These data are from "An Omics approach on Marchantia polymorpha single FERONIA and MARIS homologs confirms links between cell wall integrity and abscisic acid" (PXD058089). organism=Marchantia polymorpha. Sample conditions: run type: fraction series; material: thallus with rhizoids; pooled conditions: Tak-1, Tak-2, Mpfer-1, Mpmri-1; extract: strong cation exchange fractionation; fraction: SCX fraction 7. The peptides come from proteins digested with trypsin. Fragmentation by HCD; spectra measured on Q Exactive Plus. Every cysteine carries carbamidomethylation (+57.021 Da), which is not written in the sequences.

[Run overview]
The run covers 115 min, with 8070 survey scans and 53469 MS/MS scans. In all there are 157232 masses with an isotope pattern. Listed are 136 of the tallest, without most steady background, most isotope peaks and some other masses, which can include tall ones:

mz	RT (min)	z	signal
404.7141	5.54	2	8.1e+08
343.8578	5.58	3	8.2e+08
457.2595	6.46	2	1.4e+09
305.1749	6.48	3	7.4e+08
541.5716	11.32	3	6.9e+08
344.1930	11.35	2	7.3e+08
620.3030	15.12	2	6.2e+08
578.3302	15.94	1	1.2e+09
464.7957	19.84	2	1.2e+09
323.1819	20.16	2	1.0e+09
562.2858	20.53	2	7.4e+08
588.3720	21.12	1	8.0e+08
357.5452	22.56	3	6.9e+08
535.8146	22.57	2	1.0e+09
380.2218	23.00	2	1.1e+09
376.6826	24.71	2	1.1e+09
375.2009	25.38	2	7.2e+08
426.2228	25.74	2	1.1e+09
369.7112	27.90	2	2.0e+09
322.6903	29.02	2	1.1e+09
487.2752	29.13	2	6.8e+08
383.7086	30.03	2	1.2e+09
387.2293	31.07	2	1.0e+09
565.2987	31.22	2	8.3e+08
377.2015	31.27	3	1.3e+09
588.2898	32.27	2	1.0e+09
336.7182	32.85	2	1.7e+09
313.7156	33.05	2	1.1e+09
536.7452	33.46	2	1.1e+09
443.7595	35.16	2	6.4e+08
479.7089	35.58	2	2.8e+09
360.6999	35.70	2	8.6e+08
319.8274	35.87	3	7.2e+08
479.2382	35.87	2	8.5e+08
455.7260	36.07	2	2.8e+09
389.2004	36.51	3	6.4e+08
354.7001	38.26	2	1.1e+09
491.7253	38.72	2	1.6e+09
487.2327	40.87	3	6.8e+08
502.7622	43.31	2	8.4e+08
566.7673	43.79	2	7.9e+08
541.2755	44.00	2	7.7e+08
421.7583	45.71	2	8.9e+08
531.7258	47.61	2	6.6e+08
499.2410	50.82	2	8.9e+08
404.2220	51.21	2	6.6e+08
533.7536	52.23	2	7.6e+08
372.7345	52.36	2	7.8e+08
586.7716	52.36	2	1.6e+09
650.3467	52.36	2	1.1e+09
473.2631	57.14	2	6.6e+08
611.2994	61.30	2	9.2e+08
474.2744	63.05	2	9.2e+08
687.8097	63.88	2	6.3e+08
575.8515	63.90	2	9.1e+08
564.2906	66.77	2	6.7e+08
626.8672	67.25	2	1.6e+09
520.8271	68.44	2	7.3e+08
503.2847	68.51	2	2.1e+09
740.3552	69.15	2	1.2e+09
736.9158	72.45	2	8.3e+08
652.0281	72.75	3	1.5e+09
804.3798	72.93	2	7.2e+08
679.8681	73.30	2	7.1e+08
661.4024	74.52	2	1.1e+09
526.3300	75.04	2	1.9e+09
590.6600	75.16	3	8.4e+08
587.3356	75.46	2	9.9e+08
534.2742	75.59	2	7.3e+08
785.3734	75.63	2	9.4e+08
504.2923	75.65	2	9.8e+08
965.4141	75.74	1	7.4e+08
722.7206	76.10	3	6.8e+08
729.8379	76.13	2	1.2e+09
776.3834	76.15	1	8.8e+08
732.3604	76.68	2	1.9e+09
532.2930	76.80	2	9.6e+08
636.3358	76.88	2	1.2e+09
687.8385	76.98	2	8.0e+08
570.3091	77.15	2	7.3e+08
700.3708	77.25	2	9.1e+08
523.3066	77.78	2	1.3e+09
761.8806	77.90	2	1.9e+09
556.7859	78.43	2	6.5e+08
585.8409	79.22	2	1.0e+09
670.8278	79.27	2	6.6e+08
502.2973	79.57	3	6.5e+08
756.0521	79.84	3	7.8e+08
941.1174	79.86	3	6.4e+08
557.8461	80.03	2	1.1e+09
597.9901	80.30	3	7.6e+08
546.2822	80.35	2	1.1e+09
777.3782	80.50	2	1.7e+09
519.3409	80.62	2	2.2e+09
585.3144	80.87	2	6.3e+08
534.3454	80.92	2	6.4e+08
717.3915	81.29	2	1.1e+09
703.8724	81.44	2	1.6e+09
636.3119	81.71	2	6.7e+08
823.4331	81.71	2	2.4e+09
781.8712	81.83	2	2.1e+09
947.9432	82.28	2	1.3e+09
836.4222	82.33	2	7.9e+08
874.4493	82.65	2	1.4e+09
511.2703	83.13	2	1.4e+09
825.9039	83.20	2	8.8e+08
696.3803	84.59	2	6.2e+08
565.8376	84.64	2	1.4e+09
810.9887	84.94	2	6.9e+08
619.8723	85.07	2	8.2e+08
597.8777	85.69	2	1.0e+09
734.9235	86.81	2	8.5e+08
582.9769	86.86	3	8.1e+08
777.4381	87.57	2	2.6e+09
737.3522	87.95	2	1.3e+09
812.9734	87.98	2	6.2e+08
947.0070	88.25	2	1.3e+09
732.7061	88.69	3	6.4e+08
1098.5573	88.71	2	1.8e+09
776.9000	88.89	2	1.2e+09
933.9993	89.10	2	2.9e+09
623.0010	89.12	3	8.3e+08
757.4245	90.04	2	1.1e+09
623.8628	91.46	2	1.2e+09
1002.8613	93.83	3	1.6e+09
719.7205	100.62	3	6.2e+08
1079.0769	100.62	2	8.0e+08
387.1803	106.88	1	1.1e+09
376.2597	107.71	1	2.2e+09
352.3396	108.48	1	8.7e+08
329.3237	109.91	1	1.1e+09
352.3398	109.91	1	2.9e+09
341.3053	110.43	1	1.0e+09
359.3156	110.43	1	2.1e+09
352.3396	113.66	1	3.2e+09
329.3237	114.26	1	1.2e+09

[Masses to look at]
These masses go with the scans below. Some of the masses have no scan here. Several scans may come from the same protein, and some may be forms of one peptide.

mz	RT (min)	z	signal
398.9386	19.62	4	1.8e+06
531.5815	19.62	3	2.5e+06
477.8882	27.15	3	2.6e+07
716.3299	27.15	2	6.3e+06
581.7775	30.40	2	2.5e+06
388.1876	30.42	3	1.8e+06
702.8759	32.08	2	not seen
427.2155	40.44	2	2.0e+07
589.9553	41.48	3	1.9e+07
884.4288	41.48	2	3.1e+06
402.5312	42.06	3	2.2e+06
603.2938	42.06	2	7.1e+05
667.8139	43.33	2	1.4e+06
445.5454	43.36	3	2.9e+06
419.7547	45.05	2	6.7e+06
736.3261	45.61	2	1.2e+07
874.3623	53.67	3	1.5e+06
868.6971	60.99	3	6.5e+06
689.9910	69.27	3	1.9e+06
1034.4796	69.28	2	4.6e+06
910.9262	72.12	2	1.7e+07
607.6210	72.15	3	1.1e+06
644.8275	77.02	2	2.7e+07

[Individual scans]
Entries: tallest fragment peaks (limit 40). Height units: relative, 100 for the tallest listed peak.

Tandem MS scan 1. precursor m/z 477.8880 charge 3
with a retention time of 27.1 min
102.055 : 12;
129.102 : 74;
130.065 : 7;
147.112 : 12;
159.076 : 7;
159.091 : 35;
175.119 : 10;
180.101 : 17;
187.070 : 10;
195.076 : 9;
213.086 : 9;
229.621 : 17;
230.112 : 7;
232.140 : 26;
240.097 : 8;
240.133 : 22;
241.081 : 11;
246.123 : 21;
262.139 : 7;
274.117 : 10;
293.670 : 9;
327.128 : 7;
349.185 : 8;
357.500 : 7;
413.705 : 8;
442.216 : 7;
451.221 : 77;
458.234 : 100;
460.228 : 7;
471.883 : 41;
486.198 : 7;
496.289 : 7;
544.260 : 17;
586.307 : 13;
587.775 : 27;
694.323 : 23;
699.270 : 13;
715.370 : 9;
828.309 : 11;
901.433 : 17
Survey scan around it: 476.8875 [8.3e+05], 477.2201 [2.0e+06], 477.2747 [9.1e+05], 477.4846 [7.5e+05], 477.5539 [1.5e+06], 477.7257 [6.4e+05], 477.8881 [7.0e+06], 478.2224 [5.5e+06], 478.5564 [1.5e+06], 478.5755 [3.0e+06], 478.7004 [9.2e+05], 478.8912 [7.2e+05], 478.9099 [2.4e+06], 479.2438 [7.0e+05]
Best hit: QESWGEEKPEGR
Match probability: 0.99
Protein: Uncharacterized protein (AXG93_2584s1480, A0A176VGN8)
Interpreted peaks:
y(1) 175.119
y(2) 232.140
y(4) 458.234
y(4)++ 229.621
y(5)++ 293.670
y(6) 715.370
y(8) 901.433
y(8)++ 451.221
y(9)++ 544.260
y(10)++ 587.775
y(6)-H2O++ 349.185
y(7)-H2O++ 413.705
y(8)-H2O++ 442.216
b(2)-H2O 240.097
b(2)-NH3 241.081
b(3)-H2O 327.128
b(6)-H2O 699.270
b(7)-H2O 828.309
a(2) 230.112
parent-H2O+++ 471.883
GE-CO internal 159.076
GE internal 187.070
SW-CO internal 246.123
SW internal 274.117
imm(E) 102.055
imm(W) 159.091

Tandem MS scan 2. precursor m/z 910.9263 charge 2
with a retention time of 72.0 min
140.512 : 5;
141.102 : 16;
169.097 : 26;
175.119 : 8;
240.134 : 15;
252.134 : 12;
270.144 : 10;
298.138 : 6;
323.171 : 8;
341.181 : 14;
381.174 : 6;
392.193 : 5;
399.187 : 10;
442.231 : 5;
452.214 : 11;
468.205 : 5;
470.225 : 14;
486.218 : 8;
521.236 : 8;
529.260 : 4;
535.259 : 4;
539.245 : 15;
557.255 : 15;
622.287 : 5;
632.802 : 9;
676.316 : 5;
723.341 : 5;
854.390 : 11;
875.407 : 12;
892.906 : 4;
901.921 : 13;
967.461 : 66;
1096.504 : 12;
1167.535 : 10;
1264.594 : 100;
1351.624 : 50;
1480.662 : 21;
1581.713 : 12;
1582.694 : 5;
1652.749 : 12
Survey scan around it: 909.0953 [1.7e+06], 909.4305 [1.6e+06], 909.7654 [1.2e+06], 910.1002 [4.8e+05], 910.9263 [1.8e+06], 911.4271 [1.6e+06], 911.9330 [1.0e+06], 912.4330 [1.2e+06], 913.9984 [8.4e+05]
Best hit: APATESPAEPFTSSSWR
Match probability: 0.99
Protein: Uncharacterized protein (AXG93_2584s1480, A0A176VGN8)
Interpreted peaks:
y(1) 175.119
y(4) 535.259
y(5) 622.287
y(6) 723.341
y(8) 967.461
y(9) 1096.504
y(10) 1167.535
y(11) 1264.594
y(11)++ 632.802
y(12) 1351.624
y(12)++ 676.316
y(13) 1480.662
y(14) 1581.713
y(15) 1652.749
y(16)++ 875.407
b(2) 169.097
b(3) 240.134
b(4) 341.181
b(5) 470.225
b(6) 557.255
b(9) 854.390
b(4)-H2O 323.171
b(5)-H2O 452.214
b(6)-H2O 539.245
a(2) 141.102
a(5) 442.231
a(6) 529.260
parent-H2O++ 901.921
PAT-H2O internal 252.134
PAT internal 270.144
PAE internal 298.138
PATE internal 399.187
PATES internal 486.218

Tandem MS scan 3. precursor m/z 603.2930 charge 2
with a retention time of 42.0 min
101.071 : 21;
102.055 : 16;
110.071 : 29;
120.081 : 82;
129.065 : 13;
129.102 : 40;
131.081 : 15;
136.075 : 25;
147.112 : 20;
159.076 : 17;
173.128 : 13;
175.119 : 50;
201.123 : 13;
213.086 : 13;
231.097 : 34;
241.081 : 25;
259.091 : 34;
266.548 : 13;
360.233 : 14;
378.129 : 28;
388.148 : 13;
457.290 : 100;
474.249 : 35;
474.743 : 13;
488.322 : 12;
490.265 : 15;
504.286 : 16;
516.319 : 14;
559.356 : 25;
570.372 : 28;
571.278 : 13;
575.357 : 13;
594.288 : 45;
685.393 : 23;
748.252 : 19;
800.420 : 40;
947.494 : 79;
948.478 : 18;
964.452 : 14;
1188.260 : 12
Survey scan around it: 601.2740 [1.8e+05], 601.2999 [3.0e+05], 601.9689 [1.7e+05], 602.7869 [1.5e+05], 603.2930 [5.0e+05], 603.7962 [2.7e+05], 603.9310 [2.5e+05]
Best hit: EEFDDLPGKR
Match probability: 0.99
Protein: Uncharacterized protein (AXG93_2584s1480, A0A176VGN8)
Interpreted peaks:
y(1) 175.119
y(3) 360.233
y(4) 457.290
y(5) 570.372
y(6) 685.393
y(7) 800.420
y(8) 947.494
y(8)++ 474.249
b(2) 259.091
b(2)-H2O 241.081
b(3)-H2O 388.148
a(1) 102.055
a(2) 231.097
parent-H2O++ 594.288
FDD internal 378.129
imm(F) 120.081

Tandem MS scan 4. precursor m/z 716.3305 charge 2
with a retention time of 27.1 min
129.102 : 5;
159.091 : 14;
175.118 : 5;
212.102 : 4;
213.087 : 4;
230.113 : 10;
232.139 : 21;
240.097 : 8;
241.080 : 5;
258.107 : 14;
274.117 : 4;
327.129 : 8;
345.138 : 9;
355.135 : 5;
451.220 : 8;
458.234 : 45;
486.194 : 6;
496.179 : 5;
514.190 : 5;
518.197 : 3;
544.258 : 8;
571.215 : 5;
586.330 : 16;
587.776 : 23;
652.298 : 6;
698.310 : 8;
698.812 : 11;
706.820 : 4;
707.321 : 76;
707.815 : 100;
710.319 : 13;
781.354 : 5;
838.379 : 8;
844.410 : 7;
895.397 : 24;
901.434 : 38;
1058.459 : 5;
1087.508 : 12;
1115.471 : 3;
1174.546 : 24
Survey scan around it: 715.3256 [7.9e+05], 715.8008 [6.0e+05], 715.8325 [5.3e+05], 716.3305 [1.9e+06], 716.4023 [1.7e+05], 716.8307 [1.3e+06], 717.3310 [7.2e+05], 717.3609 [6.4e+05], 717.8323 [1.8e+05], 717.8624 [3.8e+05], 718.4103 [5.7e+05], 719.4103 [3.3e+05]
The same neutral mass as scan 1, at another charge and at about the same time. Shared peaks include that scan's y(1), y(2), y(4), y(8), y(8)++, y(9)++ and y(10)++.
Best hit: QESWGEEKPEGR
Match probability: 0.99
Protein: Uncharacterized protein (AXG93_2584s1480, A0A176VGN8)
Interpreted peaks:
y(1) 175.118
y(2) 232.139
y(4) 458.234
y(5) 586.330
y(7) 844.410
y(8) 901.434
y(8)++ 451.220
y(9) 1087.508
y(9)++ 544.258
y(10) 1174.546
y(10)++ 587.776
y(11)++ 652.298
b(2) 258.107
b(3) 345.138
b(2)-H2O 240.097
b(2)-NH3 241.080
b(3)-H2O 327.129
b(4)-NH3 514.190
b(5)-NH3 571.215
a(2) 230.113
parent-H2O++ 707.321
parent-NH3++ 707.815
SW internal 274.117
imm(W) 159.091
Probably co-isolated: SGGGGGYGGAGGGGGYSR (2+, m/z 715.81): y(8) 710.319, y(9) 781.354, y(10) 838.379, y(11) 895.397, y(12) 1058.459

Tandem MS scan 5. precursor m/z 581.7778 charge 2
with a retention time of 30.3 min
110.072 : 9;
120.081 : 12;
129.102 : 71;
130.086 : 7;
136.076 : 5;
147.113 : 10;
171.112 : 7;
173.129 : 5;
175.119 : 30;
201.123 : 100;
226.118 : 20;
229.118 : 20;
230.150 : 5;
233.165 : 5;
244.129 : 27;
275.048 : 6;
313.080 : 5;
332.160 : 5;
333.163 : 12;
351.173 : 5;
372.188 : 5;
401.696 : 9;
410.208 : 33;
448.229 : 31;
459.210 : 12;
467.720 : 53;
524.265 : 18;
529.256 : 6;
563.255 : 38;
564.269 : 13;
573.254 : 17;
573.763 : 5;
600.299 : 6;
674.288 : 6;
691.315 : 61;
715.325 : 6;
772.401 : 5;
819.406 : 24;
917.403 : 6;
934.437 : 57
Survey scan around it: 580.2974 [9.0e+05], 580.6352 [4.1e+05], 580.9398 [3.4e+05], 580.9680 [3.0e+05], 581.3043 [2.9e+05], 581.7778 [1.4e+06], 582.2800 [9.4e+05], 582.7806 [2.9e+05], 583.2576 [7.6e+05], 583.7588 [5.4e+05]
Best hit: DIDKQDSWR
Match probability: 0.99
Protein: Uncharacterized protein (AXG93_2584s1480, A0A176VGN8)
Interpreted peaks:
y(1) 175.119
y(3) 448.229
y(4) 563.255
y(5) 691.315
y(6) 819.406
y(6)++ 410.208
y(7) 934.437
y(7)++ 467.720
y(8)++ 524.265
b(2) 229.118
b(5) 600.299
b(6) 715.325
y(5)-NH3 674.288
y(6)-NH3++ 401.696
y(7)-NH3 917.403
y(7)-NH3++ 459.210
a(2) 201.123
DK internal 244.129
DKQ internal 372.188

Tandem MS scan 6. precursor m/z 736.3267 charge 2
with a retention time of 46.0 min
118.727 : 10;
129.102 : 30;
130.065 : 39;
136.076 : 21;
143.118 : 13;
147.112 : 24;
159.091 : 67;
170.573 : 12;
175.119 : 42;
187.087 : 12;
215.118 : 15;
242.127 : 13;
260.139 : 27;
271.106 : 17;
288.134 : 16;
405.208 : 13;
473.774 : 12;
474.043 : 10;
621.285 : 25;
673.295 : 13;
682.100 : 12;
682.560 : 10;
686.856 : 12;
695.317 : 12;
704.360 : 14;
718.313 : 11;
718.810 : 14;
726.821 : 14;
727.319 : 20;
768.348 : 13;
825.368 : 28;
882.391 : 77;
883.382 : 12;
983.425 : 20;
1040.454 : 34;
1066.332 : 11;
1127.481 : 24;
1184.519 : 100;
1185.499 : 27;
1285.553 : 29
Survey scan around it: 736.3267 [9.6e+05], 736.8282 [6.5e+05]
Best hit: WTGSGTGGFSETER
Match probability: 0.99
Protein: Uncharacterized protein (AXG93_2584s1480, A0A176VGN8)
Interpreted peaks:
y(1) 175.119
y(3) 405.208
y(5) 621.285
y(6) 768.348
y(7) 825.368
y(8) 882.391
y(9) 983.425
y(10) 1040.454
y(11) 1127.481
y(12) 1184.519
y(13) 1285.553
b(2) 288.134
a(2) 260.139
parent-H2O++ 727.319
imm(W) 159.091

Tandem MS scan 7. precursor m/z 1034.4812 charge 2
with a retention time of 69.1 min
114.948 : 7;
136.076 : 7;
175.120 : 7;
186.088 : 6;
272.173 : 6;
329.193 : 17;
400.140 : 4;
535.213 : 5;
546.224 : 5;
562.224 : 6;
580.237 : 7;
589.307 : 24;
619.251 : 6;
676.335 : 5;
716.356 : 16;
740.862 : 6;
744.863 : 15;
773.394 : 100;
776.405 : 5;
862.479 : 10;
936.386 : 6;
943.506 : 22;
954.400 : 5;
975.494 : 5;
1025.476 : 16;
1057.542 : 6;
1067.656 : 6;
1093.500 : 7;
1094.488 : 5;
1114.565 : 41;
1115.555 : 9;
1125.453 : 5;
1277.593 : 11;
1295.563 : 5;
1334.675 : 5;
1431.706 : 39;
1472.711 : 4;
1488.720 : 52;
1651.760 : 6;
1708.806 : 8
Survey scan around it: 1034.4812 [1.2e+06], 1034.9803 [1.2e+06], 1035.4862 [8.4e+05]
Best hit: SSGQGYGPGYGNGLPSPYGPR
Match probability: 0.99
Protein: Uncharacterized protein (AXG93_2584s1480, A0A176VGN8)
Interpreted peaks:
y(1) 175.120
y(2) 272.173
y(3) 329.193
y(5) 589.307
y(6) 676.335
y(7) 773.394
y(9) 943.506
y(10) 1057.542
y(11) 1114.565
y(13) 1334.675
y(14) 1431.706
y(14)++ 716.356
y(15) 1488.720
y(15)++ 744.863
y(16) 1651.760
y(17) 1708.806
b(6) 580.237
b(10) 954.400
b(12) 1125.453
b(14) 1295.563
b(5)-NH3 400.140
b(6)-H2O 562.224
b(7)-H2O 619.251
b(10)-H2O 936.386
parent-H2O++ 1025.476
GQ internal 186.088
imm(Y) 136.076

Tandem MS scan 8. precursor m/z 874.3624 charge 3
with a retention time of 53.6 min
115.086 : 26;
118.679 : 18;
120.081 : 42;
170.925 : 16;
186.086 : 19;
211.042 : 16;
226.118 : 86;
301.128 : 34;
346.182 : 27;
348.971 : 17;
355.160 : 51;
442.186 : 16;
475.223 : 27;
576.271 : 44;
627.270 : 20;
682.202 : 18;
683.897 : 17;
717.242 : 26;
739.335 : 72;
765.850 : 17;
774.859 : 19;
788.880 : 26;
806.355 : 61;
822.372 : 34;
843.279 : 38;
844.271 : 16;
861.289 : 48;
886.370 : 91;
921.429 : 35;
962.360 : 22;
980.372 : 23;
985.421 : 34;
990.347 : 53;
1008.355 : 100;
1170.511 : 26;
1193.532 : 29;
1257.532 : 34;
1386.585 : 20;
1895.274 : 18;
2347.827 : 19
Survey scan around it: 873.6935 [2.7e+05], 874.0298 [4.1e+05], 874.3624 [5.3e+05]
Best hit: YHDDGEGSFPQESGQVM(+15.99)YTENGR isolated at M+2
Match probability: 0.99
Protein: Uncharacterized protein (AXG93_2584s1480, A0A176VGN8)
Interpreted peaks:
y(3) 346.182
y(4) 475.223
y(5) 576.271
y(6) 739.335
y(7) 886.370
y(8) 985.421
y(10) 1170.511
y(11) 1257.532
y(12) 1386.585
y(14)++ 806.355
b(2) 301.128
b(6) 717.242
b(8) 861.289
b(9) 1008.355
y(7)-CH4SO 822.372
b(8)-H2O 843.279
b(9)-H2O 990.347
a(9) 980.372
GQ internal 186.086
PQ internal 226.118
PQE internal 355.160
PQESGQ internal 627.270
imm(F) 120.081

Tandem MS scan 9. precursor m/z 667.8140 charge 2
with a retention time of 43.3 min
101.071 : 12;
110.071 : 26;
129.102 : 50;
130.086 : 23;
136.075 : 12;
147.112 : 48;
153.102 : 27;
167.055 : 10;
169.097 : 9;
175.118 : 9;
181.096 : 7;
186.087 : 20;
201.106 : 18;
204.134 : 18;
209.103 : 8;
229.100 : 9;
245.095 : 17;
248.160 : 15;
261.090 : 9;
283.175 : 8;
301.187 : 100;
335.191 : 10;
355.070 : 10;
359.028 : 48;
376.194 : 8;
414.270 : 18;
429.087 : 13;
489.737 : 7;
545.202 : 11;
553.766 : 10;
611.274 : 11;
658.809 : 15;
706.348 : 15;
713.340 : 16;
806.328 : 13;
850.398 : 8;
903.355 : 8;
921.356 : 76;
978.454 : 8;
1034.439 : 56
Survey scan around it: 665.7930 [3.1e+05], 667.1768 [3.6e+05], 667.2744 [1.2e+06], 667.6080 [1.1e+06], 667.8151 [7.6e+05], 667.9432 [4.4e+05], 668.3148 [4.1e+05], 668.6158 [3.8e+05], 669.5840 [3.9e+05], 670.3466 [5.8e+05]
Best hit: EREEFDDLPGK
Match probability: 0.95
Protein: Uncharacterized protein (AXG93_2584s1480, A0A176VGN8)
Interpreted peaks:
y(1) 147.112
y(2) 204.134
y(3) 301.187
y(4) 414.270
b(6) 806.328
b(7) 921.356
b(8) 1034.439
y(1)-H2O 129.102
y(1)-NH3 130.086
y(3)-H2O 283.175
parent-H2O++ 658.809

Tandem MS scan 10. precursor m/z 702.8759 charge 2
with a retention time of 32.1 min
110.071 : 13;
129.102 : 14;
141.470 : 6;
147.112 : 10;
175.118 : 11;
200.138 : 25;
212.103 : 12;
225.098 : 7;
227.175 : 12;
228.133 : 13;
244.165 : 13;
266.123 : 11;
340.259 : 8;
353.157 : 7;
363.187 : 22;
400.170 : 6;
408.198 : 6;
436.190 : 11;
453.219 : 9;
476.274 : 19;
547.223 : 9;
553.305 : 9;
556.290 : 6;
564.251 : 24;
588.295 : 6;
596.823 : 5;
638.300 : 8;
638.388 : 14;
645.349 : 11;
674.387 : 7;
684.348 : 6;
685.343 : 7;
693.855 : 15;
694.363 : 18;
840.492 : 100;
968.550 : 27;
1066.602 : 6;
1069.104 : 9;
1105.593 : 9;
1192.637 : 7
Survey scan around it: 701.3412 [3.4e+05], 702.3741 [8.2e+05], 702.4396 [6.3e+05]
Best hit: NPSHQPAPISVTR isolated at M+1
Match probability: 0.99
Protein: Uncharacterized protein (AXG93_2584s1480, A0A176VGN8)
Interpreted peaks:
y(1) 175.118
y(8) 840.492
y(9) 968.550
y(10)++ 553.305
y(11) 1192.637
y(11)++ 596.823
y(12)++ 645.349
b(2) 212.103
b(4) 436.190
b(5) 564.251
b(5)-NH3 547.223
a(4) 408.198
parent-NH3++ 693.855
SH internal 225.098
HQ internal 266.123
SHQ internal 353.157
imm(H) 110.071
parent-NH3++ iso1 694.363

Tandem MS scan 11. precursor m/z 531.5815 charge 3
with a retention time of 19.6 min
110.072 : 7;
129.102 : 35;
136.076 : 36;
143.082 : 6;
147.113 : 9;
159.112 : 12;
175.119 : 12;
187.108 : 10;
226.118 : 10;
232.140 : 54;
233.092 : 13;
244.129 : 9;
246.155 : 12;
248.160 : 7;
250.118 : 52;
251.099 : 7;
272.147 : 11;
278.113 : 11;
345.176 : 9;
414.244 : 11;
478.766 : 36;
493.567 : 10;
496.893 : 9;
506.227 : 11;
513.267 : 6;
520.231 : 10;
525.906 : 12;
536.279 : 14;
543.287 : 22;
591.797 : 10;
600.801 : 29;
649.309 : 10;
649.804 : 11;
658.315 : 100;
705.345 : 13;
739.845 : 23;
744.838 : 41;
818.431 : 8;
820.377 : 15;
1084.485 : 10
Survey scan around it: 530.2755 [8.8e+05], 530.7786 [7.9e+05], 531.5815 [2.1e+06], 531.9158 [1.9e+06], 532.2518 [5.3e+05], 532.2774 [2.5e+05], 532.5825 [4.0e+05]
Best hit: NYDEDERKPVDGR
Match probability: 0.99
Protein: Uncharacterized protein (AXG93_2584s1480, A0A176VGN8)
Interpreted peaks:
y(1) 175.119
y(2) 232.140
y(5) 543.287
y(5)++ 272.147
y(7)++ 414.244
y(8)++ 478.766
y(9)++ 536.279
y(10)++ 600.801
y(11)++ 658.315
y(12)++ 739.845
y(12)+++ 493.567
b(2) 278.113
y(10)-H2O++ 591.797
y(11)-H2O++ 649.309
y(11)-NH3++ 649.804
a(2) 250.118
parent-NH3+++ 525.906
imm(Y) 136.076

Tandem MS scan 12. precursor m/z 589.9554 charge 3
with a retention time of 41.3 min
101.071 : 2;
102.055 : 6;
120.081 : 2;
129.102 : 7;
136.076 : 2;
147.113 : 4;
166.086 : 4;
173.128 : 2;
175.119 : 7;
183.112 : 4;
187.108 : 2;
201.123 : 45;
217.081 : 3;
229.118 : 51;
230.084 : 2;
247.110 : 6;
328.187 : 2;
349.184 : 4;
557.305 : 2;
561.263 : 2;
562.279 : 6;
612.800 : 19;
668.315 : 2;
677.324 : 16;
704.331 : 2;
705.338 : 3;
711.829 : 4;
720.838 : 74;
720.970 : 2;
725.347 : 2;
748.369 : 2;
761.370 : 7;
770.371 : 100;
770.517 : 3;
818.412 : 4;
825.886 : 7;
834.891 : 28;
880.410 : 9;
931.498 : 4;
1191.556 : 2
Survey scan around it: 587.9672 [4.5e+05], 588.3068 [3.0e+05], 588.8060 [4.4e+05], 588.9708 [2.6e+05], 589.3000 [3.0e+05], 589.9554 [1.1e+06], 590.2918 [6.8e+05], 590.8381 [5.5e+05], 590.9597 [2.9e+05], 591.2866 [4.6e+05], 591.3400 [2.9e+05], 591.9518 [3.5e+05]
Best hit: VEVSETSRPGFTESSR
Match probability: 0.99
Protein: Uncharacterized protein (AXG93_2584s1480, A0A176VGN8)
Interpreted peaks:
y(1) 175.119
y(3) 349.184
y(8) 880.410
y(10)++ 562.279
y(11)++ 612.800
y(12)++ 677.324
y(13)++ 720.838
y(14)++ 770.371
y(15)++ 834.891
b(2) 229.118
b(3) 328.187
y(5)-H2O 561.263
y(12)-H2O++ 668.315
y(13)-H2O++ 711.829
y(14)-H2O++ 761.370
y(15)-H2O++ 825.886
a(2) 201.123
VS internal 187.108
SE internal 217.081
imm(E) 102.055
imm(F) 120.081

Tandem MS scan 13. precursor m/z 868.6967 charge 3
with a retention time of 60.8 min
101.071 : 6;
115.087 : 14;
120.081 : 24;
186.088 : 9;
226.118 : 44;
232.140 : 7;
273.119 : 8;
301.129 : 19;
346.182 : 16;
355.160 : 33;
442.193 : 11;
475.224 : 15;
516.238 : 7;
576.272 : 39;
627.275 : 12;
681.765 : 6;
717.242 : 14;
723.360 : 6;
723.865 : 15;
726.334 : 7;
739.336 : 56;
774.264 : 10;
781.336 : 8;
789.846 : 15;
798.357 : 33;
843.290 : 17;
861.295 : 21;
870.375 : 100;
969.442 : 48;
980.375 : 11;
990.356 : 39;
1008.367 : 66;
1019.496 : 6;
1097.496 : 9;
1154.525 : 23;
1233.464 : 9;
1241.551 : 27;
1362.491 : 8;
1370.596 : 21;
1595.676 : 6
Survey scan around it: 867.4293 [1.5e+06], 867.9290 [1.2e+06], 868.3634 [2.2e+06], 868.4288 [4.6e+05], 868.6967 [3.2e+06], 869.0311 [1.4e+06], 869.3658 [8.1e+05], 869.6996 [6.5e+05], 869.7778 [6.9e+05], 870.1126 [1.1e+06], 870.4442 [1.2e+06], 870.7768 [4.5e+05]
Best hit: YHDDGEGSFPQESGQVMYTENGR isolated at M+1
Match probability: 0.99
Protein: Uncharacterized protein (AXG93_2584s1480, A0A176VGN8)
Interpreted peaks:
y(2) 232.140
y(3) 346.182
y(4) 475.224
y(5) 576.272
y(6) 739.336
y(7) 870.375
y(8) 969.442
y(9) 1097.496
y(10) 1154.525
y(11) 1241.551
y(12) 1370.596
y(14)++ 798.357
b(2) 301.129
b(6) 717.242
b(7) 774.264
b(8) 861.295
b(9) 1008.367
b(12)++ 681.765
y(14)-NH3++ 789.846
b(8)-H2O 843.290
b(9)-H2O 990.356
a(9) 980.375
GQ internal 186.088
PQ internal 226.118
SGQ internal 273.119
PQE internal 355.160
PQES internal 442.193
PQESGQ internal 627.275
imm(Q) 101.071
imm(F) 120.081

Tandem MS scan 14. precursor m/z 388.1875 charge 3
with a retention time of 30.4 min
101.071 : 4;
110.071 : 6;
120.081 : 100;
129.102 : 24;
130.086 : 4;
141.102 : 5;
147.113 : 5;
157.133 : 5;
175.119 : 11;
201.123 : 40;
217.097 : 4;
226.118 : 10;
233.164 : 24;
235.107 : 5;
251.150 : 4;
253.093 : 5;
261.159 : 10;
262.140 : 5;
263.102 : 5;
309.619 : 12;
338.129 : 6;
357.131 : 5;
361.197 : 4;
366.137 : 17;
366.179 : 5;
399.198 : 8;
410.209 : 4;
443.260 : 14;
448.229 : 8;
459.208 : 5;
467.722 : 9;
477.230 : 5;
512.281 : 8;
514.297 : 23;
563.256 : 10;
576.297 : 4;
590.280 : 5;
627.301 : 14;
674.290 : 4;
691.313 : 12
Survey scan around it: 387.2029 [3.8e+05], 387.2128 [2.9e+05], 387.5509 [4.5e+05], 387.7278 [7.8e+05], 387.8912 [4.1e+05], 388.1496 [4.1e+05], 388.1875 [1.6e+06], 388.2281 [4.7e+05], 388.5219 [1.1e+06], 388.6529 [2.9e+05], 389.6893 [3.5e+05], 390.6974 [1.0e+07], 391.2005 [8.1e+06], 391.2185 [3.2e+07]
The same neutral mass as scan 5, at another charge and at about the same time. Recurring here: that scan's y(1), y(3), y(4), y(5), y(6)++ and y(7)++.
Best hit: DIDKQDSWR
Match probability: 0.99
Protein: Uncharacterized protein (AXG93_2584s1480, A0A176VGN8)
Interpreted peaks:
y(1) 175.119
y(2) 361.197
y(3) 448.229
y(4) 563.256
y(5) 691.313
y(6)++ 410.209
y(7)++ 467.722
y(5)-NH3 674.290
y(7)-NH3++ 459.208
a(2) 201.123
imm(Q) 101.071

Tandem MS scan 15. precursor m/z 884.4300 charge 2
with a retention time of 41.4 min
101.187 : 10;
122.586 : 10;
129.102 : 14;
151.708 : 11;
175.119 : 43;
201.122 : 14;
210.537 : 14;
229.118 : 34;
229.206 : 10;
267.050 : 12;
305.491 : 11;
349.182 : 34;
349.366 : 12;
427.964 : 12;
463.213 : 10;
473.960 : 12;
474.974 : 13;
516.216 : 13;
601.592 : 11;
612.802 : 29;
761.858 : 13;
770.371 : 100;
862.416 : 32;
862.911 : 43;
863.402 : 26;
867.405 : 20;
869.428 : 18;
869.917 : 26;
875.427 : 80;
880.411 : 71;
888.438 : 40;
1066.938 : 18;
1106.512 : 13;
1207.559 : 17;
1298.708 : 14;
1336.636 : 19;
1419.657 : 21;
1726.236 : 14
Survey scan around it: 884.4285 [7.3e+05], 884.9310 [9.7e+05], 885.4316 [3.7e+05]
Same neutral mass as scan 12, in a different charge state and at about the same time. Recurring here: that scan's b(2), y(1), y(3), y(8), y(11)++ and y(14)++.
Best hit: VEVSETSRPGFTESSR
Match probability: 0.90
Protein: Uncharacterized protein (AXG93_2584s1480, A0A176VGN8)
Interpreted peaks:
y(1) 175.119
y(3) 349.182
y(8) 880.411
y(11)++ 612.802
y(14)++ 770.371
b(2) 229.118
b(8) 888.438
b(13) 1419.657
y(8)-H2O 862.416
y(10)-NH3 1106.512
y(11)-NH3 1207.559
y(14)-NH3++ 761.858
a(2) 201.122
parent-H2O++ 875.427

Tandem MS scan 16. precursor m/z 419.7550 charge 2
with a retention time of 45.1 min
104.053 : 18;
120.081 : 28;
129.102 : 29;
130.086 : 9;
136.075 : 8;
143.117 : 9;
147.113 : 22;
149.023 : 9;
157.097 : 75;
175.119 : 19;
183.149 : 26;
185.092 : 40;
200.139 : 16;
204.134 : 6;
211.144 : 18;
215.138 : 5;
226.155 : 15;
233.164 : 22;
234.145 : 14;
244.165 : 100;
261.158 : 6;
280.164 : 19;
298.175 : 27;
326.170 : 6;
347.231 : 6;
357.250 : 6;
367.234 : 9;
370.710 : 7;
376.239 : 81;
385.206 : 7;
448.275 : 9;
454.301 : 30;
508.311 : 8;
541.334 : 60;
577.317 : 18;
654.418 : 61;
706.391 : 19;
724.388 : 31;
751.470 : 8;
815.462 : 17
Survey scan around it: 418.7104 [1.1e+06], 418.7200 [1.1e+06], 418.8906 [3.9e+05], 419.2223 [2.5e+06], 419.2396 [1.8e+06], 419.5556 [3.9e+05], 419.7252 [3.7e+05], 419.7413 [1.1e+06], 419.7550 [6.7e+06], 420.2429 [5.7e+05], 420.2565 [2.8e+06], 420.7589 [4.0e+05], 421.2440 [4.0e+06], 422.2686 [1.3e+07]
Best hit: SPLSPLPK
Match probability: 0.99
Protein: Uncharacterized protein (AXG93_2584s1480, A0A176VGN8)
Interpreted peaks:
y(1) 147.113
y(2) 244.165
y(3) 357.250
y(4) 454.301
y(5) 541.334
y(6) 654.418
y(7) 751.470
y(7)++ 376.239
b(2) 185.092
b(3) 298.175
b(4) 385.206
y(1)-H2O 129.102
y(1)-NH3 130.086
y(2)-H2O 226.155
y(7)-H2O++ 367.234
b(3)-H2O 280.164
a(2) 157.097
PL-CO internal 183.149
PL internal 211.144
PLSPL internal 508.311

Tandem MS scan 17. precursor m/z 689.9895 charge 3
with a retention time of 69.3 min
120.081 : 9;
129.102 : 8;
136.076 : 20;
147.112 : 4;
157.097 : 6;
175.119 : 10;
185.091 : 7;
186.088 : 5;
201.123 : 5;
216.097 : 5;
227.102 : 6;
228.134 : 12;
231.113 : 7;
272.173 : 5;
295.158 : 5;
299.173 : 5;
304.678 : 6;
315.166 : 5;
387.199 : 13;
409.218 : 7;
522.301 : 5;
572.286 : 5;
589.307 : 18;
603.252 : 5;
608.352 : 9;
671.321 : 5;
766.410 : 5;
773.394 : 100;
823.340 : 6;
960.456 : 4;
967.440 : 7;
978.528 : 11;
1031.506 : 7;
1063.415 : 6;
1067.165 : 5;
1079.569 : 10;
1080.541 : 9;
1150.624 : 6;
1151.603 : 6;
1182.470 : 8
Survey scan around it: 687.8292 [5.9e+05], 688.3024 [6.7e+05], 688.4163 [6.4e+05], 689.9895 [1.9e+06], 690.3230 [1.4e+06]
Same neutral mass as scan 7, in a different charge state and at about the same time. Shared peaks include scan 7's y(1), y(2), y(5) and y(7).
Best hit: SSGQGYGPGYGNGLPSPYGPR
Match probability: 0.90
Protein: Uncharacterized protein (AXG93_2584s1480, A0A176VGN8)
Interpreted peaks:
y(1) 175.119
y(2) 272.173
y(5) 589.307
y(5)++ 295.158
y(7) 773.394
y(7)++ 387.199
b(13) 1182.470
y(5)-NH3 572.286
PS-CO internal 157.097
PS internal 185.091
GQ internal 186.088
imm(Y) 136.076

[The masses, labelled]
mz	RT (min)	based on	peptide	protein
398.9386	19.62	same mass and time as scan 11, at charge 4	NYDEDERKPVDGR	Uncharacterized protein (A0A176VGN8)
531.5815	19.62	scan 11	NYDEDERKPVDGR	Uncharacterized protein (A0A176VGN8)
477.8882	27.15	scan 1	QESWGEEKPEGR	Uncharacterized protein (A0A176VGN8)
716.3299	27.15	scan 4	QESWGEEKPEGR	Uncharacterized protein (A0A176VGN8)
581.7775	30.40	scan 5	DIDKQDSWR	Uncharacterized protein (A0A176VGN8)
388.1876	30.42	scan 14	DIDKQDSWR	Uncharacterized protein (A0A176VGN8)
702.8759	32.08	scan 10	NPSHQPAPISVTR isolated at M+1	Uncharacterized protein (A0A176VGN8)
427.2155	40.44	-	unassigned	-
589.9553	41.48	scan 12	VEVSETSRPGFTESSR	Uncharacterized protein (A0A176VGN8)
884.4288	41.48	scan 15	VEVSETSRPGFTESSR	Uncharacterized protein (A0A176VGN8)
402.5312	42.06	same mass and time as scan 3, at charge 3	EEFDDLPGKR	Uncharacterized protein (A0A176VGN8)
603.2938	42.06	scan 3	EEFDDLPGKR	Uncharacterized protein (A0A176VGN8)
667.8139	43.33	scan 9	EREEFDDLPGK	Uncharacterized protein (A0A176VGN8)
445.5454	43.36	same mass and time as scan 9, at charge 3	EREEFDDLPGK	Uncharacterized protein (A0A176VGN8)
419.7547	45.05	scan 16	SPLSPLPK	Uncharacterized protein (A0A176VGN8)
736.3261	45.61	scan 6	WTGSGTGGFSETER	Uncharacterized protein (A0A176VGN8)
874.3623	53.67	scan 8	YHDDGEGSFPQESGQVM(+15.99)YTENGR isolated at M+2	Uncharacterized protein (A0A176VGN8)
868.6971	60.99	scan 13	YHDDGEGSFPQESGQVMYTENGR isolated at M+1	Uncharacterized protein (A0A176VGN8)
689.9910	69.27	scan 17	SSGQGYGPGYGNGLPSPYGPR	Uncharacterized protein (A0A176VGN8)
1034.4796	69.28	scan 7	SSGQGYGPGYGNGLPSPYGPR	Uncharacterized protein (A0A176VGN8)
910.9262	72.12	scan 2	APATESPAEPFTSSSWR	Uncharacterized protein (A0A176VGN8)
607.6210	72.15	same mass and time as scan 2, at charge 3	APATESPAEPFTSSSWR	Uncharacterized protein (A0A176VGN8)
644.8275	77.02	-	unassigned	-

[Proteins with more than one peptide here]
- Scans 1, 2, 3, 4, 5, 6, 7, 8, 9, 10, 11, 12, 13, 14, 15, 16 and 17: 12 peptides of Uncharacterized protein (AXG93_2584s1480, A0A176VGN8). These scans cover residues 93-105, 248-260, 283-299, 443-456, 504-519, 552-574, 816-827, 894-902, 975-1003 and 1066-1077 of its 1089 residues.